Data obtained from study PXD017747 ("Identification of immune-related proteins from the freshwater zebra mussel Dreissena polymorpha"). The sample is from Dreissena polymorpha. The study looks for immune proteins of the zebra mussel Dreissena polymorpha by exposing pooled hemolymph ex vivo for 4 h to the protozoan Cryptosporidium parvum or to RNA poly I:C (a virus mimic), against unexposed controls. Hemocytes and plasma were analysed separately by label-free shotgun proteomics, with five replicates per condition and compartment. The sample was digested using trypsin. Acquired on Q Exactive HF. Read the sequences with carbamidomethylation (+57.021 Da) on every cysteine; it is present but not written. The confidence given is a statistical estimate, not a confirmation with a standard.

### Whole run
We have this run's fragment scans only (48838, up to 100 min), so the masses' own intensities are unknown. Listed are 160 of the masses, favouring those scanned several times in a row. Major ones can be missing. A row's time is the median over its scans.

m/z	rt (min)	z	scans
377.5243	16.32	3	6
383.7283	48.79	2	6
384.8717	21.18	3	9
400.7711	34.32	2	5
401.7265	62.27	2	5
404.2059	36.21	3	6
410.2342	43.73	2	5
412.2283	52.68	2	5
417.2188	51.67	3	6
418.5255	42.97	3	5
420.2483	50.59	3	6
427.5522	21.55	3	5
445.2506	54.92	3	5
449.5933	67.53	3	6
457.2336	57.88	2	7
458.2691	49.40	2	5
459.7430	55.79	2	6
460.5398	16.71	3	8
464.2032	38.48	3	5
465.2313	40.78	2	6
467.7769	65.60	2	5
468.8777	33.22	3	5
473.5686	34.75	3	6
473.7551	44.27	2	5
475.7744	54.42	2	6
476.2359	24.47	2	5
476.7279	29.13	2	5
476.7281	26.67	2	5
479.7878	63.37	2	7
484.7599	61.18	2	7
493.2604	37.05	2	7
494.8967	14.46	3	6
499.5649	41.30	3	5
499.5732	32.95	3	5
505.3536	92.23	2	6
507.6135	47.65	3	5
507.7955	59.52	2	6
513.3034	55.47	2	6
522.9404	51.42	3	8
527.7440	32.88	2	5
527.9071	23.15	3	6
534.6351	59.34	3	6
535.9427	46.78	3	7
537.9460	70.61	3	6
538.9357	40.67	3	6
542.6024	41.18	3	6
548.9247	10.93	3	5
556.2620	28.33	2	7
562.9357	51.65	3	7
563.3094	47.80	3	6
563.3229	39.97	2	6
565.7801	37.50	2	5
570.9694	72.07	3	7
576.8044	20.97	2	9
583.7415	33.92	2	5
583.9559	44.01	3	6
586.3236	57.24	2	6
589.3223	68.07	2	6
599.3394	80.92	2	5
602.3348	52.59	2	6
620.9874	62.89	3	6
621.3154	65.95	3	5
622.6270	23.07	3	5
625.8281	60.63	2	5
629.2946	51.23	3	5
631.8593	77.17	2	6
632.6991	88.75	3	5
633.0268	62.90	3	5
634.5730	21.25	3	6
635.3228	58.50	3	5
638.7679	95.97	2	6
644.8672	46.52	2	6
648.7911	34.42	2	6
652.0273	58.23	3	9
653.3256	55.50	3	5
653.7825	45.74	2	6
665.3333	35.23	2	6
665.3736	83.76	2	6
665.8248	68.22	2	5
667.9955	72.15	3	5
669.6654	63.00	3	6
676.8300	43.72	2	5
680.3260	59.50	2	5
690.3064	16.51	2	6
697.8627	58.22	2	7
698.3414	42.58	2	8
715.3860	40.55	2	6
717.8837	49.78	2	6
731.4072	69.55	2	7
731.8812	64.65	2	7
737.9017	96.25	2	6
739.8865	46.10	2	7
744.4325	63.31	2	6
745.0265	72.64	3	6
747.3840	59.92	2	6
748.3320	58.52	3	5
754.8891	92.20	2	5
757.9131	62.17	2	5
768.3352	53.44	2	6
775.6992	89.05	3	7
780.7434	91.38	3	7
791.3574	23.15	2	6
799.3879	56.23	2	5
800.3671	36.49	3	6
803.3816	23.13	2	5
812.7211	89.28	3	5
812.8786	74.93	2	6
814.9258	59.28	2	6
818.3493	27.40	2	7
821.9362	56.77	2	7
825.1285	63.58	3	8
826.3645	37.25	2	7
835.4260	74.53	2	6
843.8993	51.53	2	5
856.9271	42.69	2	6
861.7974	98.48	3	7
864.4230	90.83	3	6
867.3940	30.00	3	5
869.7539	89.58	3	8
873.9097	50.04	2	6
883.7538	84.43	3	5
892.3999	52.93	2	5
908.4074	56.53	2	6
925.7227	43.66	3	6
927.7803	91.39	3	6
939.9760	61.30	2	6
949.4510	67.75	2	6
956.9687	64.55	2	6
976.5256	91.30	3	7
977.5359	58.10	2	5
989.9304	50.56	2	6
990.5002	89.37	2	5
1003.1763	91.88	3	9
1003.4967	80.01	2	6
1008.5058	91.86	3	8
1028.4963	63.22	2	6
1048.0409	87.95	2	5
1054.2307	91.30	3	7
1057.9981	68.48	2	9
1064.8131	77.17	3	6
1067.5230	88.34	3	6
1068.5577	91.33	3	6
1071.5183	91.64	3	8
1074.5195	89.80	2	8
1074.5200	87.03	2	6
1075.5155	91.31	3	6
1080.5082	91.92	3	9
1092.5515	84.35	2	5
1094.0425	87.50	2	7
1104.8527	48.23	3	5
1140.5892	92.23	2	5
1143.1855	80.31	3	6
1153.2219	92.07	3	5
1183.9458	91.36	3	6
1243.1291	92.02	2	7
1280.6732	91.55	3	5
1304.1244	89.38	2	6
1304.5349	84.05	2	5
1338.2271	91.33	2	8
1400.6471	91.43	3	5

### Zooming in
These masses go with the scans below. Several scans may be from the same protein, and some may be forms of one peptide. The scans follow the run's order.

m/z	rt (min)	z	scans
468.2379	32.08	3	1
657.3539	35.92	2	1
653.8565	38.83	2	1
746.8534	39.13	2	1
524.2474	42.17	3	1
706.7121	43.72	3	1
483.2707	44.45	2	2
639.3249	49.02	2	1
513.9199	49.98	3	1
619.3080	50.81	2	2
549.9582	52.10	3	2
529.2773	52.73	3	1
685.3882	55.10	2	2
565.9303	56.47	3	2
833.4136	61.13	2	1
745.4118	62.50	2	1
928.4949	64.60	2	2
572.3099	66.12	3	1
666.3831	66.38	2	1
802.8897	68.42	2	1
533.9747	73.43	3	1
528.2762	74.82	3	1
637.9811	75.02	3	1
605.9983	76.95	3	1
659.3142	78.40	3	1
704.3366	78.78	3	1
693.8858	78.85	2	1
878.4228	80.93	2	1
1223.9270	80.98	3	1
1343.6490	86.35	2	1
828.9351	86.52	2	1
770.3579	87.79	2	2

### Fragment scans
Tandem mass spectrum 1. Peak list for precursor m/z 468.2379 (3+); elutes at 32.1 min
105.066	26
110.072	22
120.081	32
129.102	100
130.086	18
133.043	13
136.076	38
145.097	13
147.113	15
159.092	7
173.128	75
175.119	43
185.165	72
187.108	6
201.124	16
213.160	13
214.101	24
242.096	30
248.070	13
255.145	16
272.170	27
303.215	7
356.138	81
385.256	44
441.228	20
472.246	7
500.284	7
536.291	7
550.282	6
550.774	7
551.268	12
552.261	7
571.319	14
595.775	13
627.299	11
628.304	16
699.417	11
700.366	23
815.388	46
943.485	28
Candidate peptides:
  LVSCKDEADIPR (99%)
From: STING ligand-binding domain-containing protein (DPMN_132243, A0A9D4FTH1)
Peaks accounted for:
133.043	immonium C(cam)
175.119	y1
185.165	a2
213.160	b2
255.145	y2-NH3
272.170	y2
385.256	y3
472.246	y8++
500.284	y4
552.261	y9++
571.319	y5
595.775	y10++
700.366	y6
815.388	y7
943.485	y8

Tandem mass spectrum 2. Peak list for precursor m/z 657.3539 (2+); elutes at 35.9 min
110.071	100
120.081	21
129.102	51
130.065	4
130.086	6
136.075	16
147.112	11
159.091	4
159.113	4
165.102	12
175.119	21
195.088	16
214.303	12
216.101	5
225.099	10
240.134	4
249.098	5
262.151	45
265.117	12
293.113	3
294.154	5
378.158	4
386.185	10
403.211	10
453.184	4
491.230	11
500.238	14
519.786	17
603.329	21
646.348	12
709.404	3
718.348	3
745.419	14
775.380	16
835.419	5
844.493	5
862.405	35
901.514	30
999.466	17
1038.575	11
Candidate peptides:
  FQHGVVVAVDSR (99%)
From: Proteasome subunit beta (DPMN_171517, A0A9D4DZV2)
Peaks accounted for:
110.071	immonium H
120.081	immonium F
175.119	y1
195.088	internal-HG
262.151	y2
294.154	internal-HGV
453.184	b4-NH3
519.786	y10++
646.348	y6
745.419	y7
844.493	y8
901.514	y9
1038.575	y10

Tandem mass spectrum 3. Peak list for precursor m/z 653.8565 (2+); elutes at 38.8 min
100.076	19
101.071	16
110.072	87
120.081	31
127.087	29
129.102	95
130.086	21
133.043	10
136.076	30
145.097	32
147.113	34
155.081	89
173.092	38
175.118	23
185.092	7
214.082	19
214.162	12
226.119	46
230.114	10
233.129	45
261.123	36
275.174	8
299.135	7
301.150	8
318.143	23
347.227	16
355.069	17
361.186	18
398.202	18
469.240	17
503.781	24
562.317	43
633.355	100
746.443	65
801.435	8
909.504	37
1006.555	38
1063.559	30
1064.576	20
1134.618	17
Candidate peptides:
  ATAGPYIASQTVK (99%)
From: Proteasome subunit beta (DPMN_171517, A0A9D4DZV2)
Peaks accounted for:
101.071	immonium Q
129.102	y1-H2O
130.086	y1-NH3
136.076	immonium Y
145.097	a2
147.113	y1
155.081	b2-H2O
173.092	b2
226.119	b3-H2O
230.114	internal-QT
233.129	internal-PY-CO
261.123	internal-PY
301.150	b4
318.143	internal-GPY
347.227	y3
398.202	b5
503.781	y9++
562.317	y5
633.355	y6
746.443	y7
909.504	y8
1006.555	y9
1134.618	y11

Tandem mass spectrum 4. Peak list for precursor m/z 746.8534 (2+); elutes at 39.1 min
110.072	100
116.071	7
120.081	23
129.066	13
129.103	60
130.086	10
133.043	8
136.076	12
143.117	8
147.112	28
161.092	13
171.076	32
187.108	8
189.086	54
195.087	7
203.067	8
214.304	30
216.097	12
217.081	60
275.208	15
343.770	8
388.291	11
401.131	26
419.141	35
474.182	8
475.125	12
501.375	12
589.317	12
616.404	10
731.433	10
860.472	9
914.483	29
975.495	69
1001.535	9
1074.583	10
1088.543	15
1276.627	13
Candidate peptides:
  TDSDVDEDDILKK (99%)
From: Drebrin-like protein (DPMN_098382, A0A9D4R6M6)
Peaks accounted for:
129.103	y1-H2O
130.086	y1-NH3
147.112	y1
189.086	a2
203.067	internal-DS
217.081	b2
275.208	y2
388.291	y3
401.131	b4-H2O
419.141	b4
501.375	y4
616.404	y5
731.433	y6
860.472	y7
975.495	y8
1276.627	y11

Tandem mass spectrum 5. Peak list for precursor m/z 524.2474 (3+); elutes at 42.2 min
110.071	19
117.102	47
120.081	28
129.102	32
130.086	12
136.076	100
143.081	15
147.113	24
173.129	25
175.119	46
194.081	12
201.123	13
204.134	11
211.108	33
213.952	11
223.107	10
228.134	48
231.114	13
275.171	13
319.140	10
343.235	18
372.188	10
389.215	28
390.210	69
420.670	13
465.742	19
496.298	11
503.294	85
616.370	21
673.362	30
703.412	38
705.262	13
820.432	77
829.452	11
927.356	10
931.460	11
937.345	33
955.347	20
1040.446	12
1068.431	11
Candidate peptides:
  GCDRDTYSILSQR (99%)
From: Cadherin domain-containing protein (DPMN_047793, A0A9D4D9H9)
Peaks accounted for:
136.076	immonium Y
173.129	internal-SI-CO
175.119	y1
201.123	internal-SI
390.210	y3
503.294	y4
703.412	y6
705.262	b6
937.345	b8-H2O
955.347	b8
1040.446	a9
1068.431	b9

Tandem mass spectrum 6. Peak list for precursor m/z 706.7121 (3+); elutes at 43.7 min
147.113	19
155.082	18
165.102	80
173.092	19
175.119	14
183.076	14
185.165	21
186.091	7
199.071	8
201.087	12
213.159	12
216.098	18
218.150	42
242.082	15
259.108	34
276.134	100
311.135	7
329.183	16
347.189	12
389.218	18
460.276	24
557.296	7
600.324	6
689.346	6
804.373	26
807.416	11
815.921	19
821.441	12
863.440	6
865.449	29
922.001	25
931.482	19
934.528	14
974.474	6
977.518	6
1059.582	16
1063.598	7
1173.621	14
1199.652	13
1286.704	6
Candidate peptides:
  FQLVNTEINKNKNDIEAK (99%)
From: C-type lectin domain-containing protein (DPMN_100949, A0A9D4LK64)
Peaks accounted for:
147.113	y1
173.092	internal-EA-CO
183.076	internal-EA-H2O
185.165	internal-LV-CO
201.087	internal-EA
213.159	internal-LV
216.098	internal-NT
218.150	y2
259.108	b2-NH3
276.134	b2
329.183	y3-H2O
347.189	y3
389.218	b3
460.276	y4
557.296	y5-H2O
689.346	y6
807.416	y14-NH3++
815.921	y14++
865.449	y15++
922.001	y16++
931.482	y8
1059.582	y9
1173.621	y10
1286.704	y11

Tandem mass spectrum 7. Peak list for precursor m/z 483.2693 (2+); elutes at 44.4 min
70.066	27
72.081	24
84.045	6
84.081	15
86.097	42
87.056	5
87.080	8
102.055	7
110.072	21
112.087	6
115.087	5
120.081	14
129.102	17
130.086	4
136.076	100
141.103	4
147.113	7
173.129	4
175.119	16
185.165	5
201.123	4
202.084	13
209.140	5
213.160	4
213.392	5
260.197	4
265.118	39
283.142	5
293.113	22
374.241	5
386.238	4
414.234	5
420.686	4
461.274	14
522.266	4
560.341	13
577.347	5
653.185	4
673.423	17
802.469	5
Candidate peptides:
  YEIVSNIK (99%)
From: Cadherin domain-containing protein (DPMN_047793, A0A9D4D9H9)
Peaks accounted for:
72.081	immonium V
84.045	immonium E-H2O
84.081	immonium K-NH3
86.097	immonium L/I
87.056	immonium N
102.055	immonium E
129.102	y1-H2O
130.086	y1-NH3
136.076	immonium Y
147.113	y1
185.165	internal-IV-CO
202.084	internal-SN
213.160	internal-IV
260.197	y2
265.118	a2
293.113	b2
374.241	y3
414.234	internal-IVSN
461.274	y4
560.341	y5
673.423	y6
802.469	y7

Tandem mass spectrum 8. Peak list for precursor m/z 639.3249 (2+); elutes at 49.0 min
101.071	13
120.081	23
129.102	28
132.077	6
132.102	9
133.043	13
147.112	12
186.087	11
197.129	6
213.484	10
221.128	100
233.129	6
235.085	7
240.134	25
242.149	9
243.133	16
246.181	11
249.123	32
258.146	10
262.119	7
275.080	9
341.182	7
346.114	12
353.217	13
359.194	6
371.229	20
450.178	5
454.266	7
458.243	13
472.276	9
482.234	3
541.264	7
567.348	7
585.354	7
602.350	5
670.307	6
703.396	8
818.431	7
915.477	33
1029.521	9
Candidate peptides:
  TFNPDTNLEVK (99%)
From: Uncharacterized protein (DPMN_187128, A0A9D4DMR7)
Peaks accounted for:
120.081	immonium F
129.102	y1-H2O
147.112	y1
221.128	a2
243.133	internal-LE
246.181	y2
249.123	b2
262.119	internal-FN
458.243	y8++
541.264	internal-PDTNL
602.350	y5
670.307	internal-PDTNLE
703.396	y6
818.431	y7
915.477	y8
1029.521	y9

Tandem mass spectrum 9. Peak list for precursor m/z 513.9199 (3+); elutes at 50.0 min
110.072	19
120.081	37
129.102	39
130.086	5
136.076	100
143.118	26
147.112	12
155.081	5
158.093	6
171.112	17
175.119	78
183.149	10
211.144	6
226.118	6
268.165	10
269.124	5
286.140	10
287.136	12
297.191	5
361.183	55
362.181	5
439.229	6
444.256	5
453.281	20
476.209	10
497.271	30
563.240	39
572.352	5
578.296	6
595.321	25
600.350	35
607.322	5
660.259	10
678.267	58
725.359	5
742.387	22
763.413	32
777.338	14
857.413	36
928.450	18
Candidate peptides:
  KGPGLFYVDSDGER (99%)
From: Proteasome subunit beta (DPMN_171517, A0A9D4DZV2)
Peaks accounted for:
120.081	immonium F
136.076	immonium Y
143.118	internal-GL-CO
155.081	internal-GP
158.093	y1-NH3
171.112	internal-GL
175.119	y1
268.165	internal-PGL
287.136	y2-NH3
361.183	y3
453.281	b5
476.209	y4
563.240	y5
572.352	a6
578.296	internal-PGLFY
600.350	b6
660.259	y6-H2O
678.267	y6
763.413	b7
777.338	y7

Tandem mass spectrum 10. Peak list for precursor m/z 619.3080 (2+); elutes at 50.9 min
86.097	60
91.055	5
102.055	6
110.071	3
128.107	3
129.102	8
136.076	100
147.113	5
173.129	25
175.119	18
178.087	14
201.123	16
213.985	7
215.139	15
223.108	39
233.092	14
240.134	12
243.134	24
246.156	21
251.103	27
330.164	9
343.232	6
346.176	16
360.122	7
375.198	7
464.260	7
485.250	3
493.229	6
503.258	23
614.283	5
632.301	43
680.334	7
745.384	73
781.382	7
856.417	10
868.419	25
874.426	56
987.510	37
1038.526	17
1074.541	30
Candidate peptides:
  YSLELEQEAR (99%)
From: Transgelin (DPMN_103316, A0A9D4H5V8)
Peaks accounted for:
86.097	immonium L/I
102.055	immonium E
136.076	immonium Y
173.129	internal-SL-CO
175.119	y1
201.123	internal-SL
215.139	internal-LE-CO
223.108	a2
233.092	b2-H2O
243.134	internal-LE
246.156	y2
251.103	b2
330.164	internal-SLE
346.176	b3-H2O
375.198	y3
485.250	y4-H2O
493.229	b4
503.258	y4
614.283	y5-H2O
632.301	y5
745.384	y6
856.417	y7-H2O
874.426	y7
987.510	y8
1074.541	y9

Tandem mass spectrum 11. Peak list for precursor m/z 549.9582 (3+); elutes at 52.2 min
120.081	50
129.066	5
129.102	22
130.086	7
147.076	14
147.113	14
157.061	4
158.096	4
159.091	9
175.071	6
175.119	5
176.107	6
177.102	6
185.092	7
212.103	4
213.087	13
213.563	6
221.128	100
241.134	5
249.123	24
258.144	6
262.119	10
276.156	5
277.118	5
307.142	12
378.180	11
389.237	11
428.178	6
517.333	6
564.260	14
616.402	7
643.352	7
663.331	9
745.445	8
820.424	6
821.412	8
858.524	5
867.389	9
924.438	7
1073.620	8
Relative to scan 8, this peptide measures about 370.22 Da heavier. Recurring here: that scan's b2 and y1. Shifted by that mass, divided by the ion's charge: scan 8's y2 to 616.402 (y5 here), y6 to 1073.620 (y9 here), y8++ to 643.352 (y11++ here).
Candidate peptides:
  TFNPDTNLEVKIEK (99%)
From: Uncharacterized protein (DPMN_187128, A0A9D4DMR7)
Peaks accounted for:
120.081	immonium F
129.102	y1-H2O
130.086	y1-NH3
147.113	y1
185.092	internal-PD-CO
212.103	internal-NP
213.087	internal-PD
221.128	a2
249.123	b2
258.144	y2-H2O
262.119	internal-FN
276.156	y2
389.237	y3
428.178	internal-NPDT
517.333	y4
616.402	y5
643.352	y11++
745.445	y6
858.524	y7
1073.620	y9

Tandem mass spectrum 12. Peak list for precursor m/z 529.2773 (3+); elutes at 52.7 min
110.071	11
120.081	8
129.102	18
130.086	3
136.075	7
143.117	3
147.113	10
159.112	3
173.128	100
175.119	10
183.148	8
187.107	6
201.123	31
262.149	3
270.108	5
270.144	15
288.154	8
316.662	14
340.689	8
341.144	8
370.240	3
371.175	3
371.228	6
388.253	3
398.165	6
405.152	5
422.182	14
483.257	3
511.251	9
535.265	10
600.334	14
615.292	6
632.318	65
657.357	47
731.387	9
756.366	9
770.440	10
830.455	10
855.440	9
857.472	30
Candidate peptides:
  GKLDNPMVVPICSR (99%)
From: Valine--tRNA ligase (DPMN_092184, A0A9D4R1F4)
Peaks accounted for:
175.119	y1
262.149	y2
316.662	y5++
371.175	internal-PIC
405.152	y3-NH3
422.182	y3
511.251	b5-NH3
535.265	y4
615.292	y5-NH3
632.318	y5
731.387	y6
756.366	b7
830.455	y7
855.440	b8

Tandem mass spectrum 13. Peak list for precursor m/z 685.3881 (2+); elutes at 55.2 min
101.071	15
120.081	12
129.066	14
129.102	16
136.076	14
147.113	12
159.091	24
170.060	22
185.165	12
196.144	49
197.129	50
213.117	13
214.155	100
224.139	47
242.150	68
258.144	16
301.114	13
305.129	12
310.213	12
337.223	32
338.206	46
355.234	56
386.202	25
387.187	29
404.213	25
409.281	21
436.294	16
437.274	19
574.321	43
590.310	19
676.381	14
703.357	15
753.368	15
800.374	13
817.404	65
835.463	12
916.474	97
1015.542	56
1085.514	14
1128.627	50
Candidate peptides:
  QLLVVNEGIQEK (99%)
From: Uncharacterized protein (DPMN_187128, A0A9D4DMR7)
Peaks accounted for:
101.071	a1
129.102	y1-H2O
147.113	y1
214.155	a2
224.139	b2-H2O
242.150	b2
258.144	y2-H2O
301.114	internal-NEG
337.223	b3-H2O
338.206	b3-NH3
355.234	b3
386.202	y3-H2O
387.187	y3-NH3
404.213	y3
436.294	b4-H2O
437.274	b4-NH3
574.321	y5
676.381	parent-H2O++
703.357	y6
800.374	y7-NH3
817.404	y7
835.463	b8-H2O
916.474	y8
1015.542	y9
1128.627	y10

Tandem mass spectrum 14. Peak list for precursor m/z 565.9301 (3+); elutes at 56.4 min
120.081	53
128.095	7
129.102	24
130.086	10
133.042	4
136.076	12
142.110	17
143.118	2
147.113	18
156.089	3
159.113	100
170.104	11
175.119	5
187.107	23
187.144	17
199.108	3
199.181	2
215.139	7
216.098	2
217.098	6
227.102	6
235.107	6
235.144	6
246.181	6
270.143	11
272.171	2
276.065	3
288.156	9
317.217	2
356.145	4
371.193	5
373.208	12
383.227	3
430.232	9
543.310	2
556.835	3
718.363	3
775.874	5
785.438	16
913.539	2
Candidate peptides: unknown

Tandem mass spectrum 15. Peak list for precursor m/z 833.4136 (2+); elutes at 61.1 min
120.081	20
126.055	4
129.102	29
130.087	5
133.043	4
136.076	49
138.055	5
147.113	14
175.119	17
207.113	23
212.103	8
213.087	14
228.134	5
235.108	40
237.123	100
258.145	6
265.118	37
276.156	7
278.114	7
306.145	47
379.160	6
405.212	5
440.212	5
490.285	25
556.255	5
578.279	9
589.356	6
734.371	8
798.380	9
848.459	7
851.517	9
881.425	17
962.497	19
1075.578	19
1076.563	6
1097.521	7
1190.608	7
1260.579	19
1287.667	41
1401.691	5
Candidate peptides: unknown

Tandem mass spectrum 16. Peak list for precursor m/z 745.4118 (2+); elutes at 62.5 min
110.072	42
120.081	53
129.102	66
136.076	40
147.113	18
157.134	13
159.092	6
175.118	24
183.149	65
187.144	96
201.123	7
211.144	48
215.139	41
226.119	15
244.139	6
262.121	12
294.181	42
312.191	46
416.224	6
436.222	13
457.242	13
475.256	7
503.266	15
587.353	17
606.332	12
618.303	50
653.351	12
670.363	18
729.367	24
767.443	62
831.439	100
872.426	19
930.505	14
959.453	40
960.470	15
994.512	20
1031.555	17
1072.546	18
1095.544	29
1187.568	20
Candidate peptides:
  LAPLTYPQGLAM[+15.9949]AK (99%)
From: a variant or close relative of Uncharacterized protein (DPMN_034736, A0A9D4M814)
Peaks accounted for:
129.102	y1-H2O
136.076	immonium Y
147.113	y1
157.134	a2
201.123	y2-NH3
294.181	internal-PLT-H2O
312.191	internal-PLT
416.224	y8++
436.222	y4
475.256	internal-PLTY
606.332	y6
653.351	y12++
767.443	y8-CH4SO
831.439	y8
930.505	y9-CH4SO
994.512	y9
1031.555	y10-CH4SO
1095.544	y10
Likely co-fragmented peptide: TLFNSDIEKDISSDTSGHLR [z=3] - y1 175.118, b2 215.139, y6 670.363, y8 872.426, y9 959.453, y10 1072.546, y11 1187.568

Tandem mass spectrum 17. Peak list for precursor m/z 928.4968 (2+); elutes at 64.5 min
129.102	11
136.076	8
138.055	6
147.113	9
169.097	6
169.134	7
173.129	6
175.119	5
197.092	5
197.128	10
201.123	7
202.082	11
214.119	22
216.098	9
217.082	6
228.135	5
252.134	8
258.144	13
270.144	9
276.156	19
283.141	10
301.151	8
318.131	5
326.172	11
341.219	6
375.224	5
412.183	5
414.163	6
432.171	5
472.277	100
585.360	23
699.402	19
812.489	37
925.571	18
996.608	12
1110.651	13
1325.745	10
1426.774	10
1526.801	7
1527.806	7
Candidate peptides: unidentified

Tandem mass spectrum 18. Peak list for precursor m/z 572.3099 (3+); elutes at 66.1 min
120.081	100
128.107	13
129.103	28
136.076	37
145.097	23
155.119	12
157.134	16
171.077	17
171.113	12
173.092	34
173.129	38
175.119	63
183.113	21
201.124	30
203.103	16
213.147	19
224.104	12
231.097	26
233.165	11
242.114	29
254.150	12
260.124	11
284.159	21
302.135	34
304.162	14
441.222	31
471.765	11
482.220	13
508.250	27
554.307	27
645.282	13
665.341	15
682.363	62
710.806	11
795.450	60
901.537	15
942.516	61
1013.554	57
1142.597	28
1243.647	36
Candidate peptides:
  LSTAVTEAFIQLHER (99%)
From: Valine--tRNA ligase (DPMN_092184, A0A9D4R1F4)
Peaks accounted for:
120.081	immonium F
145.097	internal-TA-CO
171.113	internal-AV
173.092	internal-TA
173.129	a2
175.119	y1
183.113	b2-H2O
201.124	b2
203.103	internal-TE-CO
231.097	internal-TE
242.114	internal-STA-H2O
260.124	internal-STA
284.159	b3-H2O
302.135	internal-TEA
304.162	y2
441.222	y3
471.765	y7++
508.250	internal-QLHE
554.307	y4
665.341	y5-NH3
682.363	y5
795.450	y6
942.516	y7
1013.554	y8
1142.597	y9
1243.647	y10

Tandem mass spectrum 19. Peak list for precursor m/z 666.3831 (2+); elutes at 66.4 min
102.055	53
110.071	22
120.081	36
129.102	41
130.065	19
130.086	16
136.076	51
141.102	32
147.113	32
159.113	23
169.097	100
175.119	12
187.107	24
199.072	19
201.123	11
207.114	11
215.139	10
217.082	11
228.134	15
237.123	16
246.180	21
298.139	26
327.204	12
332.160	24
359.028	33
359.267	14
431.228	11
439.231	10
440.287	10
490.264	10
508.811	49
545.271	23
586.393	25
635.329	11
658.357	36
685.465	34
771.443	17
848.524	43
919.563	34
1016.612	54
Candidate peptides:
  VSEPAYVNIIVK (99%)
From: Cadherin domain-containing protein (DPMN_047793, A0A9D4D9H9)
Peaks accounted for:
102.055	immonium E
129.102	y1-H2O
130.086	y1-NH3
136.076	immonium Y
147.113	y1
159.113	a2
169.097	b2-H2O
187.107	b2
199.072	internal-SE-H2O
217.082	internal-SE
228.134	internal-NI
246.180	y2
298.139	b3-H2O
327.204	internal-VNI
332.160	internal-PAY
359.267	y3
431.228	internal-PAYV
440.287	internal-VNII
490.264	internal-YVNI
508.811	y9++
545.271	internal-PAYVN
586.393	y5
658.357	internal-PAYVNI
685.465	y6
848.524	y7
919.563	y8
1016.612	y9

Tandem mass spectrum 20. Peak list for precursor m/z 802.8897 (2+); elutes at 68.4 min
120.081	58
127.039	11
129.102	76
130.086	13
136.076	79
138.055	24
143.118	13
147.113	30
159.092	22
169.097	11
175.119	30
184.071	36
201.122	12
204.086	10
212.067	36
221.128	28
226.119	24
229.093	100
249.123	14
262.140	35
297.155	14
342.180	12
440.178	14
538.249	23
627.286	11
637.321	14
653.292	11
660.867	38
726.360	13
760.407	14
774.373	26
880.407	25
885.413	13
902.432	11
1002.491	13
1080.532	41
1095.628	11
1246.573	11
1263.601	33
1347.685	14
Candidate peptides:
  NNIDFVQHVFEDK (99%)
From: Peptidase M3A/M3B catalytic domain-containing protein (DPMN_137529, A0A9D4G236)
Peaks accounted for:
120.081	immonium F
129.102	y1-H2O
130.086	y1-NH3
147.113	y1
212.067	b2-NH3
229.093	b2
262.140	y2
342.180	b3
440.178	b4-NH3
538.249	y4
637.321	y5
774.373	y6
885.413	y7-NH3
902.432	y7
1246.573	y10-NH3
1263.601	y10

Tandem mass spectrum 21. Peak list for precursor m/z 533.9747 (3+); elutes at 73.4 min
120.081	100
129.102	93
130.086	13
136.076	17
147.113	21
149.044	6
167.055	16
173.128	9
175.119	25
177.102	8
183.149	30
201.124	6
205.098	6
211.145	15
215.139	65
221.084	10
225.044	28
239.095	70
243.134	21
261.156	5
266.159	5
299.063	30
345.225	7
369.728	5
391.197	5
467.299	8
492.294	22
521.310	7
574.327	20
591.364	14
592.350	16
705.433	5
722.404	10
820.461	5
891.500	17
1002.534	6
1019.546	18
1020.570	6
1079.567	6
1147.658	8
Candidate peptides:
  LEPLKQADLANFLK (99%)
From: Peptidase M3A/M3B catalytic domain-containing protein (DPMN_137529, A0A9D4G236)
Peaks accounted for:
120.081	immonium F
129.102	y1-H2O
130.086	y1-NH3
147.113	y1
183.149	internal-PL-CO
211.145	internal-PL
215.139	a2
243.134	b2
261.156	y4++
467.299	internal-PLKQ
521.310	y4
574.327	y10++
592.350	y5
705.433	y6
820.461	y7
891.500	y8
1002.534	y9-NH3
1019.546	y9
1147.658	y10

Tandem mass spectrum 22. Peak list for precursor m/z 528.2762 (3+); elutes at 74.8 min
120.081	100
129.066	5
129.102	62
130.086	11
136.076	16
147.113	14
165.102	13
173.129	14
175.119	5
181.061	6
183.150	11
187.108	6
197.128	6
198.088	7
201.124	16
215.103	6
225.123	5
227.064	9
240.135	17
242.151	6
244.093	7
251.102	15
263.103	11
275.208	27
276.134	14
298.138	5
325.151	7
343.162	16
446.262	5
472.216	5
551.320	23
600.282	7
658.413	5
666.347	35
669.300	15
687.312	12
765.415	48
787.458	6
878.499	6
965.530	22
Candidate peptides:
  QDVFQSIVDFEKK (99%)
From: Peptidase M3A/M3B catalytic domain-containing protein (DPMN_137529, A0A9D4G236)
Peaks accounted for:
120.081	immonium F
129.102	y1-H2O
130.086	y1-NH3
147.113	y1
173.129	internal-SI-CO
187.108	internal-DV-CO
201.124	internal-SI
215.103	internal-DV
227.064	b2-NH3
244.093	b2
263.103	internal-DF
275.208	y2
276.134	internal-FQ
325.151	b3-H2O
343.162	b3
472.216	b4-H2O
551.320	y4
600.282	b5-H2O
666.347	y5
687.312	b6-H2O
765.415	y6
878.499	y7
965.530	y8

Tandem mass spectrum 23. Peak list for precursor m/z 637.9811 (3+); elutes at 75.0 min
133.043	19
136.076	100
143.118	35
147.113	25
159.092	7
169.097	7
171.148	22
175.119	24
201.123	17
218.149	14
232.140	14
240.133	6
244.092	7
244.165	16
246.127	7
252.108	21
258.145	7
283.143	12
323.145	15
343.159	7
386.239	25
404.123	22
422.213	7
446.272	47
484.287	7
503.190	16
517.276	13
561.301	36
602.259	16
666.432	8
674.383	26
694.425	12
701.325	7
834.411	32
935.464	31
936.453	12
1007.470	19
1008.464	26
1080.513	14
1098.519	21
Candidate peptides:
  VVCQDVLYTCLDTGLR (99%)
From: Valine--tRNA ligase (DPMN_092184, A0A9D4R1F4)
Peaks accounted for:
133.043	immonium C(cam)
136.076	immonium Y
171.148	a2
175.119	y1
244.092	internal-QD
343.159	internal-QDV
404.123	internal-CQD
446.272	y4
503.190	internal-VCQD
561.301	y5
602.259	b5
674.383	y6
701.325	b6
834.411	y7
935.464	y8
1080.513	y9-H2O
1098.519	y9

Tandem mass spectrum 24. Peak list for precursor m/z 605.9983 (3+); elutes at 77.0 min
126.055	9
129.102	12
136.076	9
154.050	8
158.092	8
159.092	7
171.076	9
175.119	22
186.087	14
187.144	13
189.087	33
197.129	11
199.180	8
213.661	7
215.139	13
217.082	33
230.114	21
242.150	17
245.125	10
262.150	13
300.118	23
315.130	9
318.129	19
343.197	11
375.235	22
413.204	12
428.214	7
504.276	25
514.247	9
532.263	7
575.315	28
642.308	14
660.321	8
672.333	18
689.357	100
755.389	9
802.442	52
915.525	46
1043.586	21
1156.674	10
Candidate peptides:
  SETLTQLQLINAEIN[+0.9840]K (95%)
From: C-type lectin domain-containing protein (DPMN_100949, A0A9D4LK64)
Peaks accounted for:
129.102	y1-H2O
189.087	a2
217.082	b2
300.118	b3-H2O
318.129	b3
375.235	y3
413.204	b4-H2O
504.276	y4
514.247	b5-H2O
532.263	b5
575.315	y5
642.308	b6-H2O
660.321	b6
672.333	y6-NH3
689.357	y6
755.389	b7-H2O
802.442	y7
915.525	y8
1043.586	y9
1156.674	y10

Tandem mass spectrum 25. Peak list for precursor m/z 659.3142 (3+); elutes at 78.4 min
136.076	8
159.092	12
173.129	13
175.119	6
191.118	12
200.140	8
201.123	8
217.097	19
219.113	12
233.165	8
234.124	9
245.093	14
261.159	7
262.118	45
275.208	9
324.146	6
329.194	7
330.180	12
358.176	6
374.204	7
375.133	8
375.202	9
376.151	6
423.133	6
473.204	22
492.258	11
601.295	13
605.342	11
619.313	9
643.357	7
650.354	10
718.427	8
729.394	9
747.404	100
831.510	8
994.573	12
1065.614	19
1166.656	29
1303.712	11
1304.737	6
Candidate peptides:
  FNIFAFDCVDPPYDKK (90%)
From: Cadherin domain-containing protein (DPMN_047793, A0A9D4D9H9)
Peaks accounted for:
136.076	immonium Y
191.118	internal-FA-CO
219.113	internal-FA
233.165	internal-IF-CO
234.124	a2
245.093	b2-NH3
261.159	internal-IF
262.118	b2
275.208	y2
358.176	b3-NH3
374.204	y6++
375.133	internal-DCV
375.202	b3
376.151	internal-PYD
423.133	internal-FDC
473.204	internal-DPPY
601.295	internal-PPYDK
650.354	y5
729.394	y6-H2O
747.404	y6

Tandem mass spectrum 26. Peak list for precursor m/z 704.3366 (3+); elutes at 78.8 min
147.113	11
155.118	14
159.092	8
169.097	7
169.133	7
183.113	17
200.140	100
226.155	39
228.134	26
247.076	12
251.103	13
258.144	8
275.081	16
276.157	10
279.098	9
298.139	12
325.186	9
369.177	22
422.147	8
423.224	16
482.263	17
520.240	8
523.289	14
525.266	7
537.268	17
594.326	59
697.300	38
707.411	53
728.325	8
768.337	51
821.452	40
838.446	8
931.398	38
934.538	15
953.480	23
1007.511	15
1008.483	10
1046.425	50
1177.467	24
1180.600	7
Candidate peptides:
  NLT[-18.0106]KPVDALMDYACNFEK (50%)
  NLTKPVD[-18.0106]ALMDYACNFEK (35%)
From: Uncharacterized protein (DPMN_187128, A0A9D4DMR7)
Fragments explained for the first candidate:
147.113	y1
200.140	a2
226.155	internal-KP
228.134	b2
247.076	internal-MD
251.103	internal-DY-CO
258.144	y2-H2O
275.081	internal-CN
276.157	y2
279.098	internal-DY
422.147	internal-CNF
423.224	y3
520.240	y4-NH3
537.268	y4
697.300	y5
768.337	y6
821.452	b8
931.398	y7
934.538	b9
1046.425	y8
1177.467	y9
1180.600	b11

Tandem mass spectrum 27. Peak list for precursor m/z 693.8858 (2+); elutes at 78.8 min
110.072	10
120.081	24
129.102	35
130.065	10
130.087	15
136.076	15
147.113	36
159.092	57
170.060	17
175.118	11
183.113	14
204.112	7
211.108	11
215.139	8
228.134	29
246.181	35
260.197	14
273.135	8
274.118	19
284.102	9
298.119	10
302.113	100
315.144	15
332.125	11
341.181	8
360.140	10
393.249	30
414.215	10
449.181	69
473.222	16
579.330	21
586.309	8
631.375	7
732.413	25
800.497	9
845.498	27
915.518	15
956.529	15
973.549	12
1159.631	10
Candidate peptides:
  LNWQITEELIK (99%)
From: Peptidase M3A/M3B catalytic domain-containing protein (DPMN_137529, A0A9D4G236)
Peaks accounted for:
129.102	y1-H2O
130.087	y1-NH3
147.113	y1
159.092	immonium W
211.108	b2-NH3
228.134	b2
260.197	y2
360.140	internal-TEE
414.215	b3
473.222	internal-ITEE
732.413	y6
845.498	y7
956.529	y8-NH3
973.549	y8
1159.631	y9

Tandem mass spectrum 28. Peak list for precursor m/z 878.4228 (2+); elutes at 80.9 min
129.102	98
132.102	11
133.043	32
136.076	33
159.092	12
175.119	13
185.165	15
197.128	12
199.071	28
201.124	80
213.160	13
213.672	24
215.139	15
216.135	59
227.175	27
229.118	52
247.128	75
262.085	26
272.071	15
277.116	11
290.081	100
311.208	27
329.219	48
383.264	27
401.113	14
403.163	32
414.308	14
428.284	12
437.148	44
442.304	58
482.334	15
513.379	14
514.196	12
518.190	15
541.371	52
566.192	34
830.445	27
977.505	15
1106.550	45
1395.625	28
Candidate peptides:
  SKIIVCEFECELDI selected as M+1 (99%)
From: C-type lectin domain-containing protein (DPMN_100949, A0A9D4LK64)
Peaks accounted for:
132.102	y1
133.043	immonium C(cam)
216.135	b2
229.118	y2-H2O
247.128	y2
311.208	b3-H2O
329.219	b3
403.163	internal-CEL
414.308	a4
437.148	internal-CEF
442.304	b4
513.379	a5
518.190	internal-CELD
541.371	b5
566.192	internal-CEFE
830.445	b7
977.505	b8
1106.550	b9
1395.625	b11

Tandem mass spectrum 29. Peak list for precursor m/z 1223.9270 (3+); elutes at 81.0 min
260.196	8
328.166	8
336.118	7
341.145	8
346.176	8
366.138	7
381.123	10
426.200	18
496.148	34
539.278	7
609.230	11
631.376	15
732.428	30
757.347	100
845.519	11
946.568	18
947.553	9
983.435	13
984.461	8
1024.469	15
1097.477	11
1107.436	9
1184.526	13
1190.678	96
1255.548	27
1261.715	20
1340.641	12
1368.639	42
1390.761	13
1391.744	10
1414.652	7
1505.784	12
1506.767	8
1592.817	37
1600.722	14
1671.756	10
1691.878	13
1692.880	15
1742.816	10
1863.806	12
Candidate peptides:
  AIDRDADPENSAICGYDIVSDEAPFTITSNGIIK selected as M+2 (99%)
From: Cadherin domain-containing protein (DPMN_047793, A0A9D4D9H9)
Peaks accounted for:
260.196	y2
328.166	internal-PFT-H2O
336.118	internal-GYD
341.145	internal-PEN
346.176	internal-PFT
381.123	internal-CGY
496.148	internal-CGYD
631.376	y6
732.428	y7
757.347	b7
845.519	y8
946.568	y9
983.435	b9
1097.477	b10
1184.526	b11
1190.678	y11
1255.548	b12
1261.715	y12
1340.641	a13
1368.639	b13
1390.761	y13
1505.784	y14
1592.817	y15
1691.878	y16
1692.880	y16 M+1
1863.806	b17

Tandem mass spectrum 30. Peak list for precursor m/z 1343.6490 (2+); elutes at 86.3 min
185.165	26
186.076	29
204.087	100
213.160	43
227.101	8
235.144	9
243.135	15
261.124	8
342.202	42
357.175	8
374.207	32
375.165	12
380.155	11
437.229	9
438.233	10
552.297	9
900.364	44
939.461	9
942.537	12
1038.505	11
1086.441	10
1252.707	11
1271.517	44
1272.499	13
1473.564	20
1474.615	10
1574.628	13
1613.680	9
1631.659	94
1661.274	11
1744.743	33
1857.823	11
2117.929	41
Candidate peptides:
  VIEINPYLLGTMAGGAADCSYWER (90%)
From: Proteasome subunit beta (DPMN_171517, A0A9D4DZV2)
Peaks accounted for:
185.165	a2
213.160	b2
243.135	internal-IE
261.124	internal-PY
342.202	b3
357.175	internal-EIN
374.207	internal-PYL
375.165	internal-NPY
552.297	b5-NH3
900.364	y6
942.537	b8
1086.441	y8
1271.517	y11
1473.564	y13
1574.628	y14
1631.659	y15
1744.743	y16
1857.823	y17
2117.929	y19

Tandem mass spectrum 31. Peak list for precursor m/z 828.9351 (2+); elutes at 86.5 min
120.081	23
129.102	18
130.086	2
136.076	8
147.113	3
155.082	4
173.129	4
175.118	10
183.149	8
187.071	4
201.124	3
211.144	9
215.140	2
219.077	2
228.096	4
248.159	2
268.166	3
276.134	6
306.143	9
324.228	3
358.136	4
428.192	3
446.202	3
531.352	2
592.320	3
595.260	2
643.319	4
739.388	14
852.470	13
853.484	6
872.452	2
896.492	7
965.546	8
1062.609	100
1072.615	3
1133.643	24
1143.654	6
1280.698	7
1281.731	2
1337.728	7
Candidate peptides:
  MSTGFAPIIFNFGVR (99%)
From: Methyltransferase domain-containing protein (DPMN_110620, A0A9D4QN96)
Peaks accounted for:
120.081	immonium F
175.118	y1
183.149	internal-PI-CO
211.144	internal-PI
219.077	b2
276.134	internal-GFA
306.143	internal-TGF
324.228	internal-PII
592.320	y5
595.260	b6
739.388	y6
852.470	y7
965.546	y8
1062.609	y9
1133.643	y10
1280.698	y11
1337.728	y12

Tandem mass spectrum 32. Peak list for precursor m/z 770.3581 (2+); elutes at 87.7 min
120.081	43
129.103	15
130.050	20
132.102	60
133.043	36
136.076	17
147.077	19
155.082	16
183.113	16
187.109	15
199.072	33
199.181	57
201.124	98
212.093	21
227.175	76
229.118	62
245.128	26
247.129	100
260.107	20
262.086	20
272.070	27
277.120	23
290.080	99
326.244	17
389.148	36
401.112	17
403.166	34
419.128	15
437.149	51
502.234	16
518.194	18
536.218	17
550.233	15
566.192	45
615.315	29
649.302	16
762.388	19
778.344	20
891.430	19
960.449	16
Candidate peptides:
  IIVCEFECELDI (99%)
From: C-type lectin domain-containing protein (DPMN_100949, A0A9D4LK64)
Peaks accounted for:
120.081	immonium F
132.102	y1
133.043	immonium C(cam)
199.181	a2
227.175	b2
229.118	y2-H2O
247.129	y2
326.244	b3
389.148	internal-VCE
403.166	internal-CEL
437.149	internal-CEF
502.234	internal-IVCE
518.194	internal-CELD
536.218	internal-VCEF
566.192	internal-CEFE
615.315	b5
762.388	b6
891.430	b7

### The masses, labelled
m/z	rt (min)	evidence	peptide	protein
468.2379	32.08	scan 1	LVSCKDEADIPR	STING ligand-binding domain-containing protein (A0A9D4FTH1)
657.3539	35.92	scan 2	FQHGVVVAVDSR	Proteasome subunit beta (A0A9D4DZV2)
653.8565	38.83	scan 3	ATAGPYIASQTVK	Proteasome subunit beta (A0A9D4DZV2)
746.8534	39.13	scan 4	TDSDVDEDDILKK	Drebrin-like protein (A0A9D4R6M6)
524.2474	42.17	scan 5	GCDRDTYSILSQR	Cadherin domain-containing protein (A0A9D4D9H9)
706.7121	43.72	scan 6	FQLVNTEINKNKNDIEAK	C-type lectin domain-containing protein (A0A9D4LK64)
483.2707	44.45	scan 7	YEIVSNIK	Cadherin domain-containing protein (A0A9D4D9H9)
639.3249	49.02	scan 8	TFNPDTNLEVK	Uncharacterized protein (A0A9D4DMR7)
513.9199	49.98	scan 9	KGPGLFYVDSDGER	Proteasome subunit beta (A0A9D4DZV2)
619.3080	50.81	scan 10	YSLELEQEAR	Transgelin (A0A9D4H5V8)
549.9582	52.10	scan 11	TFNPDTNLEVKIEK	Uncharacterized protein (A0A9D4DMR7)
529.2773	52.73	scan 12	GKLDNPMVVPICSR	Valine--tRNA ligase (A0A9D4R1F4)
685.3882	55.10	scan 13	QLLVVNEGIQEK	Uncharacterized protein (A0A9D4DMR7)
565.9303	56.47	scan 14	unlabelled	-
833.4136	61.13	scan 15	unlabelled	-
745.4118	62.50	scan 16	LAPLTYPQGLAM[+15.9949]AK	a variant or close relative of Uncharacterized protein (A0A9D4M814)
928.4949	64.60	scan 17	unlabelled	-
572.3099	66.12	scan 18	LSTAVTEAFIQLHER	Valine--tRNA ligase (A0A9D4R1F4)
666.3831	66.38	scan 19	VSEPAYVNIIVK	Cadherin domain-containing protein (A0A9D4D9H9)
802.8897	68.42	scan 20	NNIDFVQHVFEDK	Peptidase M3A/M3B catalytic domain-containing protein (A0A9D4G236)
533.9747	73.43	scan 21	LEPLKQADLANFLK	Peptidase M3A/M3B catalytic domain-containing protein (A0A9D4G236)
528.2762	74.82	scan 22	QDVFQSIVDFEKK	Peptidase M3A/M3B catalytic domain-containing protein (A0A9D4G236)
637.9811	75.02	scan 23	VVCQDVLYTCLDTGLR	Valine--tRNA ligase (A0A9D4R1F4)
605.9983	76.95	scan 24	SETLTQLQLINAEIN[+0.9840]K	C-type lectin domain-containing protein (A0A9D4LK64)
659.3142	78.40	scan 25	FNIFAFDCVDPPYDKK	Cadherin domain-containing protein (A0A9D4D9H9)
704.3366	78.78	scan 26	NLT[-18.0106]KPVDALMDYACNFEK (site uncertain)	Uncharacterized protein (A0A9D4DMR7)
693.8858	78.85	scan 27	LNWQITEELIK	Peptidase M3A/M3B catalytic domain-containing protein (A0A9D4G236)
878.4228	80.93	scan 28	SKIIVCEFECELDI selected as M+1	C-type lectin domain-containing protein (A0A9D4LK64)
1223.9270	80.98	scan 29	AIDRDADPENSAICGYDIVSDEAPFTITSNGIIK selected as M+2	Cadherin domain-containing protein (A0A9D4D9H9)
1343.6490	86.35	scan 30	VIEINPYLLGTMAGGAADCSYWER	Proteasome subunit beta (A0A9D4DZV2)
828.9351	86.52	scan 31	MSTGFAPIIFNFGVR	Methyltransferase domain-containing protein (A0A9D4QN96)
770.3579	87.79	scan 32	IIVCEFECELDI	C-type lectin domain-containing protein (A0A9D4LK64)

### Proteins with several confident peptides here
- Scans 2, 3, 9 and 30: 4 peptides of Proteasome subunit beta (DPMN_171517, A0A9D4DZV2). These scans cover residues 57-81, 83-106 and 187-200 of its 286 residues.
- Scans 5, 7, 19, 25 and 29: 5 peptides of Cadherin domain-containing protein (DPMN_047793, A0A9D4D9H9). These scans cover residues 77-84, 120-135, 178-211, 237-248 and 305-317 of its 581 residues.
- Scans 6, 24, 28 and 32: 4 peptides of C-type lectin domain-containing protein (DPMN_100949, A0A9D4LK64). These scans cover residues 135-150, 187-204 and 354-367 of its 367 residues.
- Scans 8, 11, 13 and 26: 4 peptides of Uncharacterized protein (DPMN_187128, A0A9D4DMR7). These scans cover residues 148-159, 523-536 and 821-838 of its 957 residues.
- Scans 12, 18 and 23: 3 peptides of Valine--tRNA ligase (DPMN_092184, A0A9D4R1F4). These scans cover residues 248-262, 447-460 and 838-853 of its 1059 residues.
- Scans 20, 21, 22 and 27: 4 peptides of Peptidase M3A/M3B catalytic domain-containing protein (DPMN_137529, A0A9D4G236). These scans cover residues 9-19, 65-77, 101-113 and 286-299 of its 667 residues.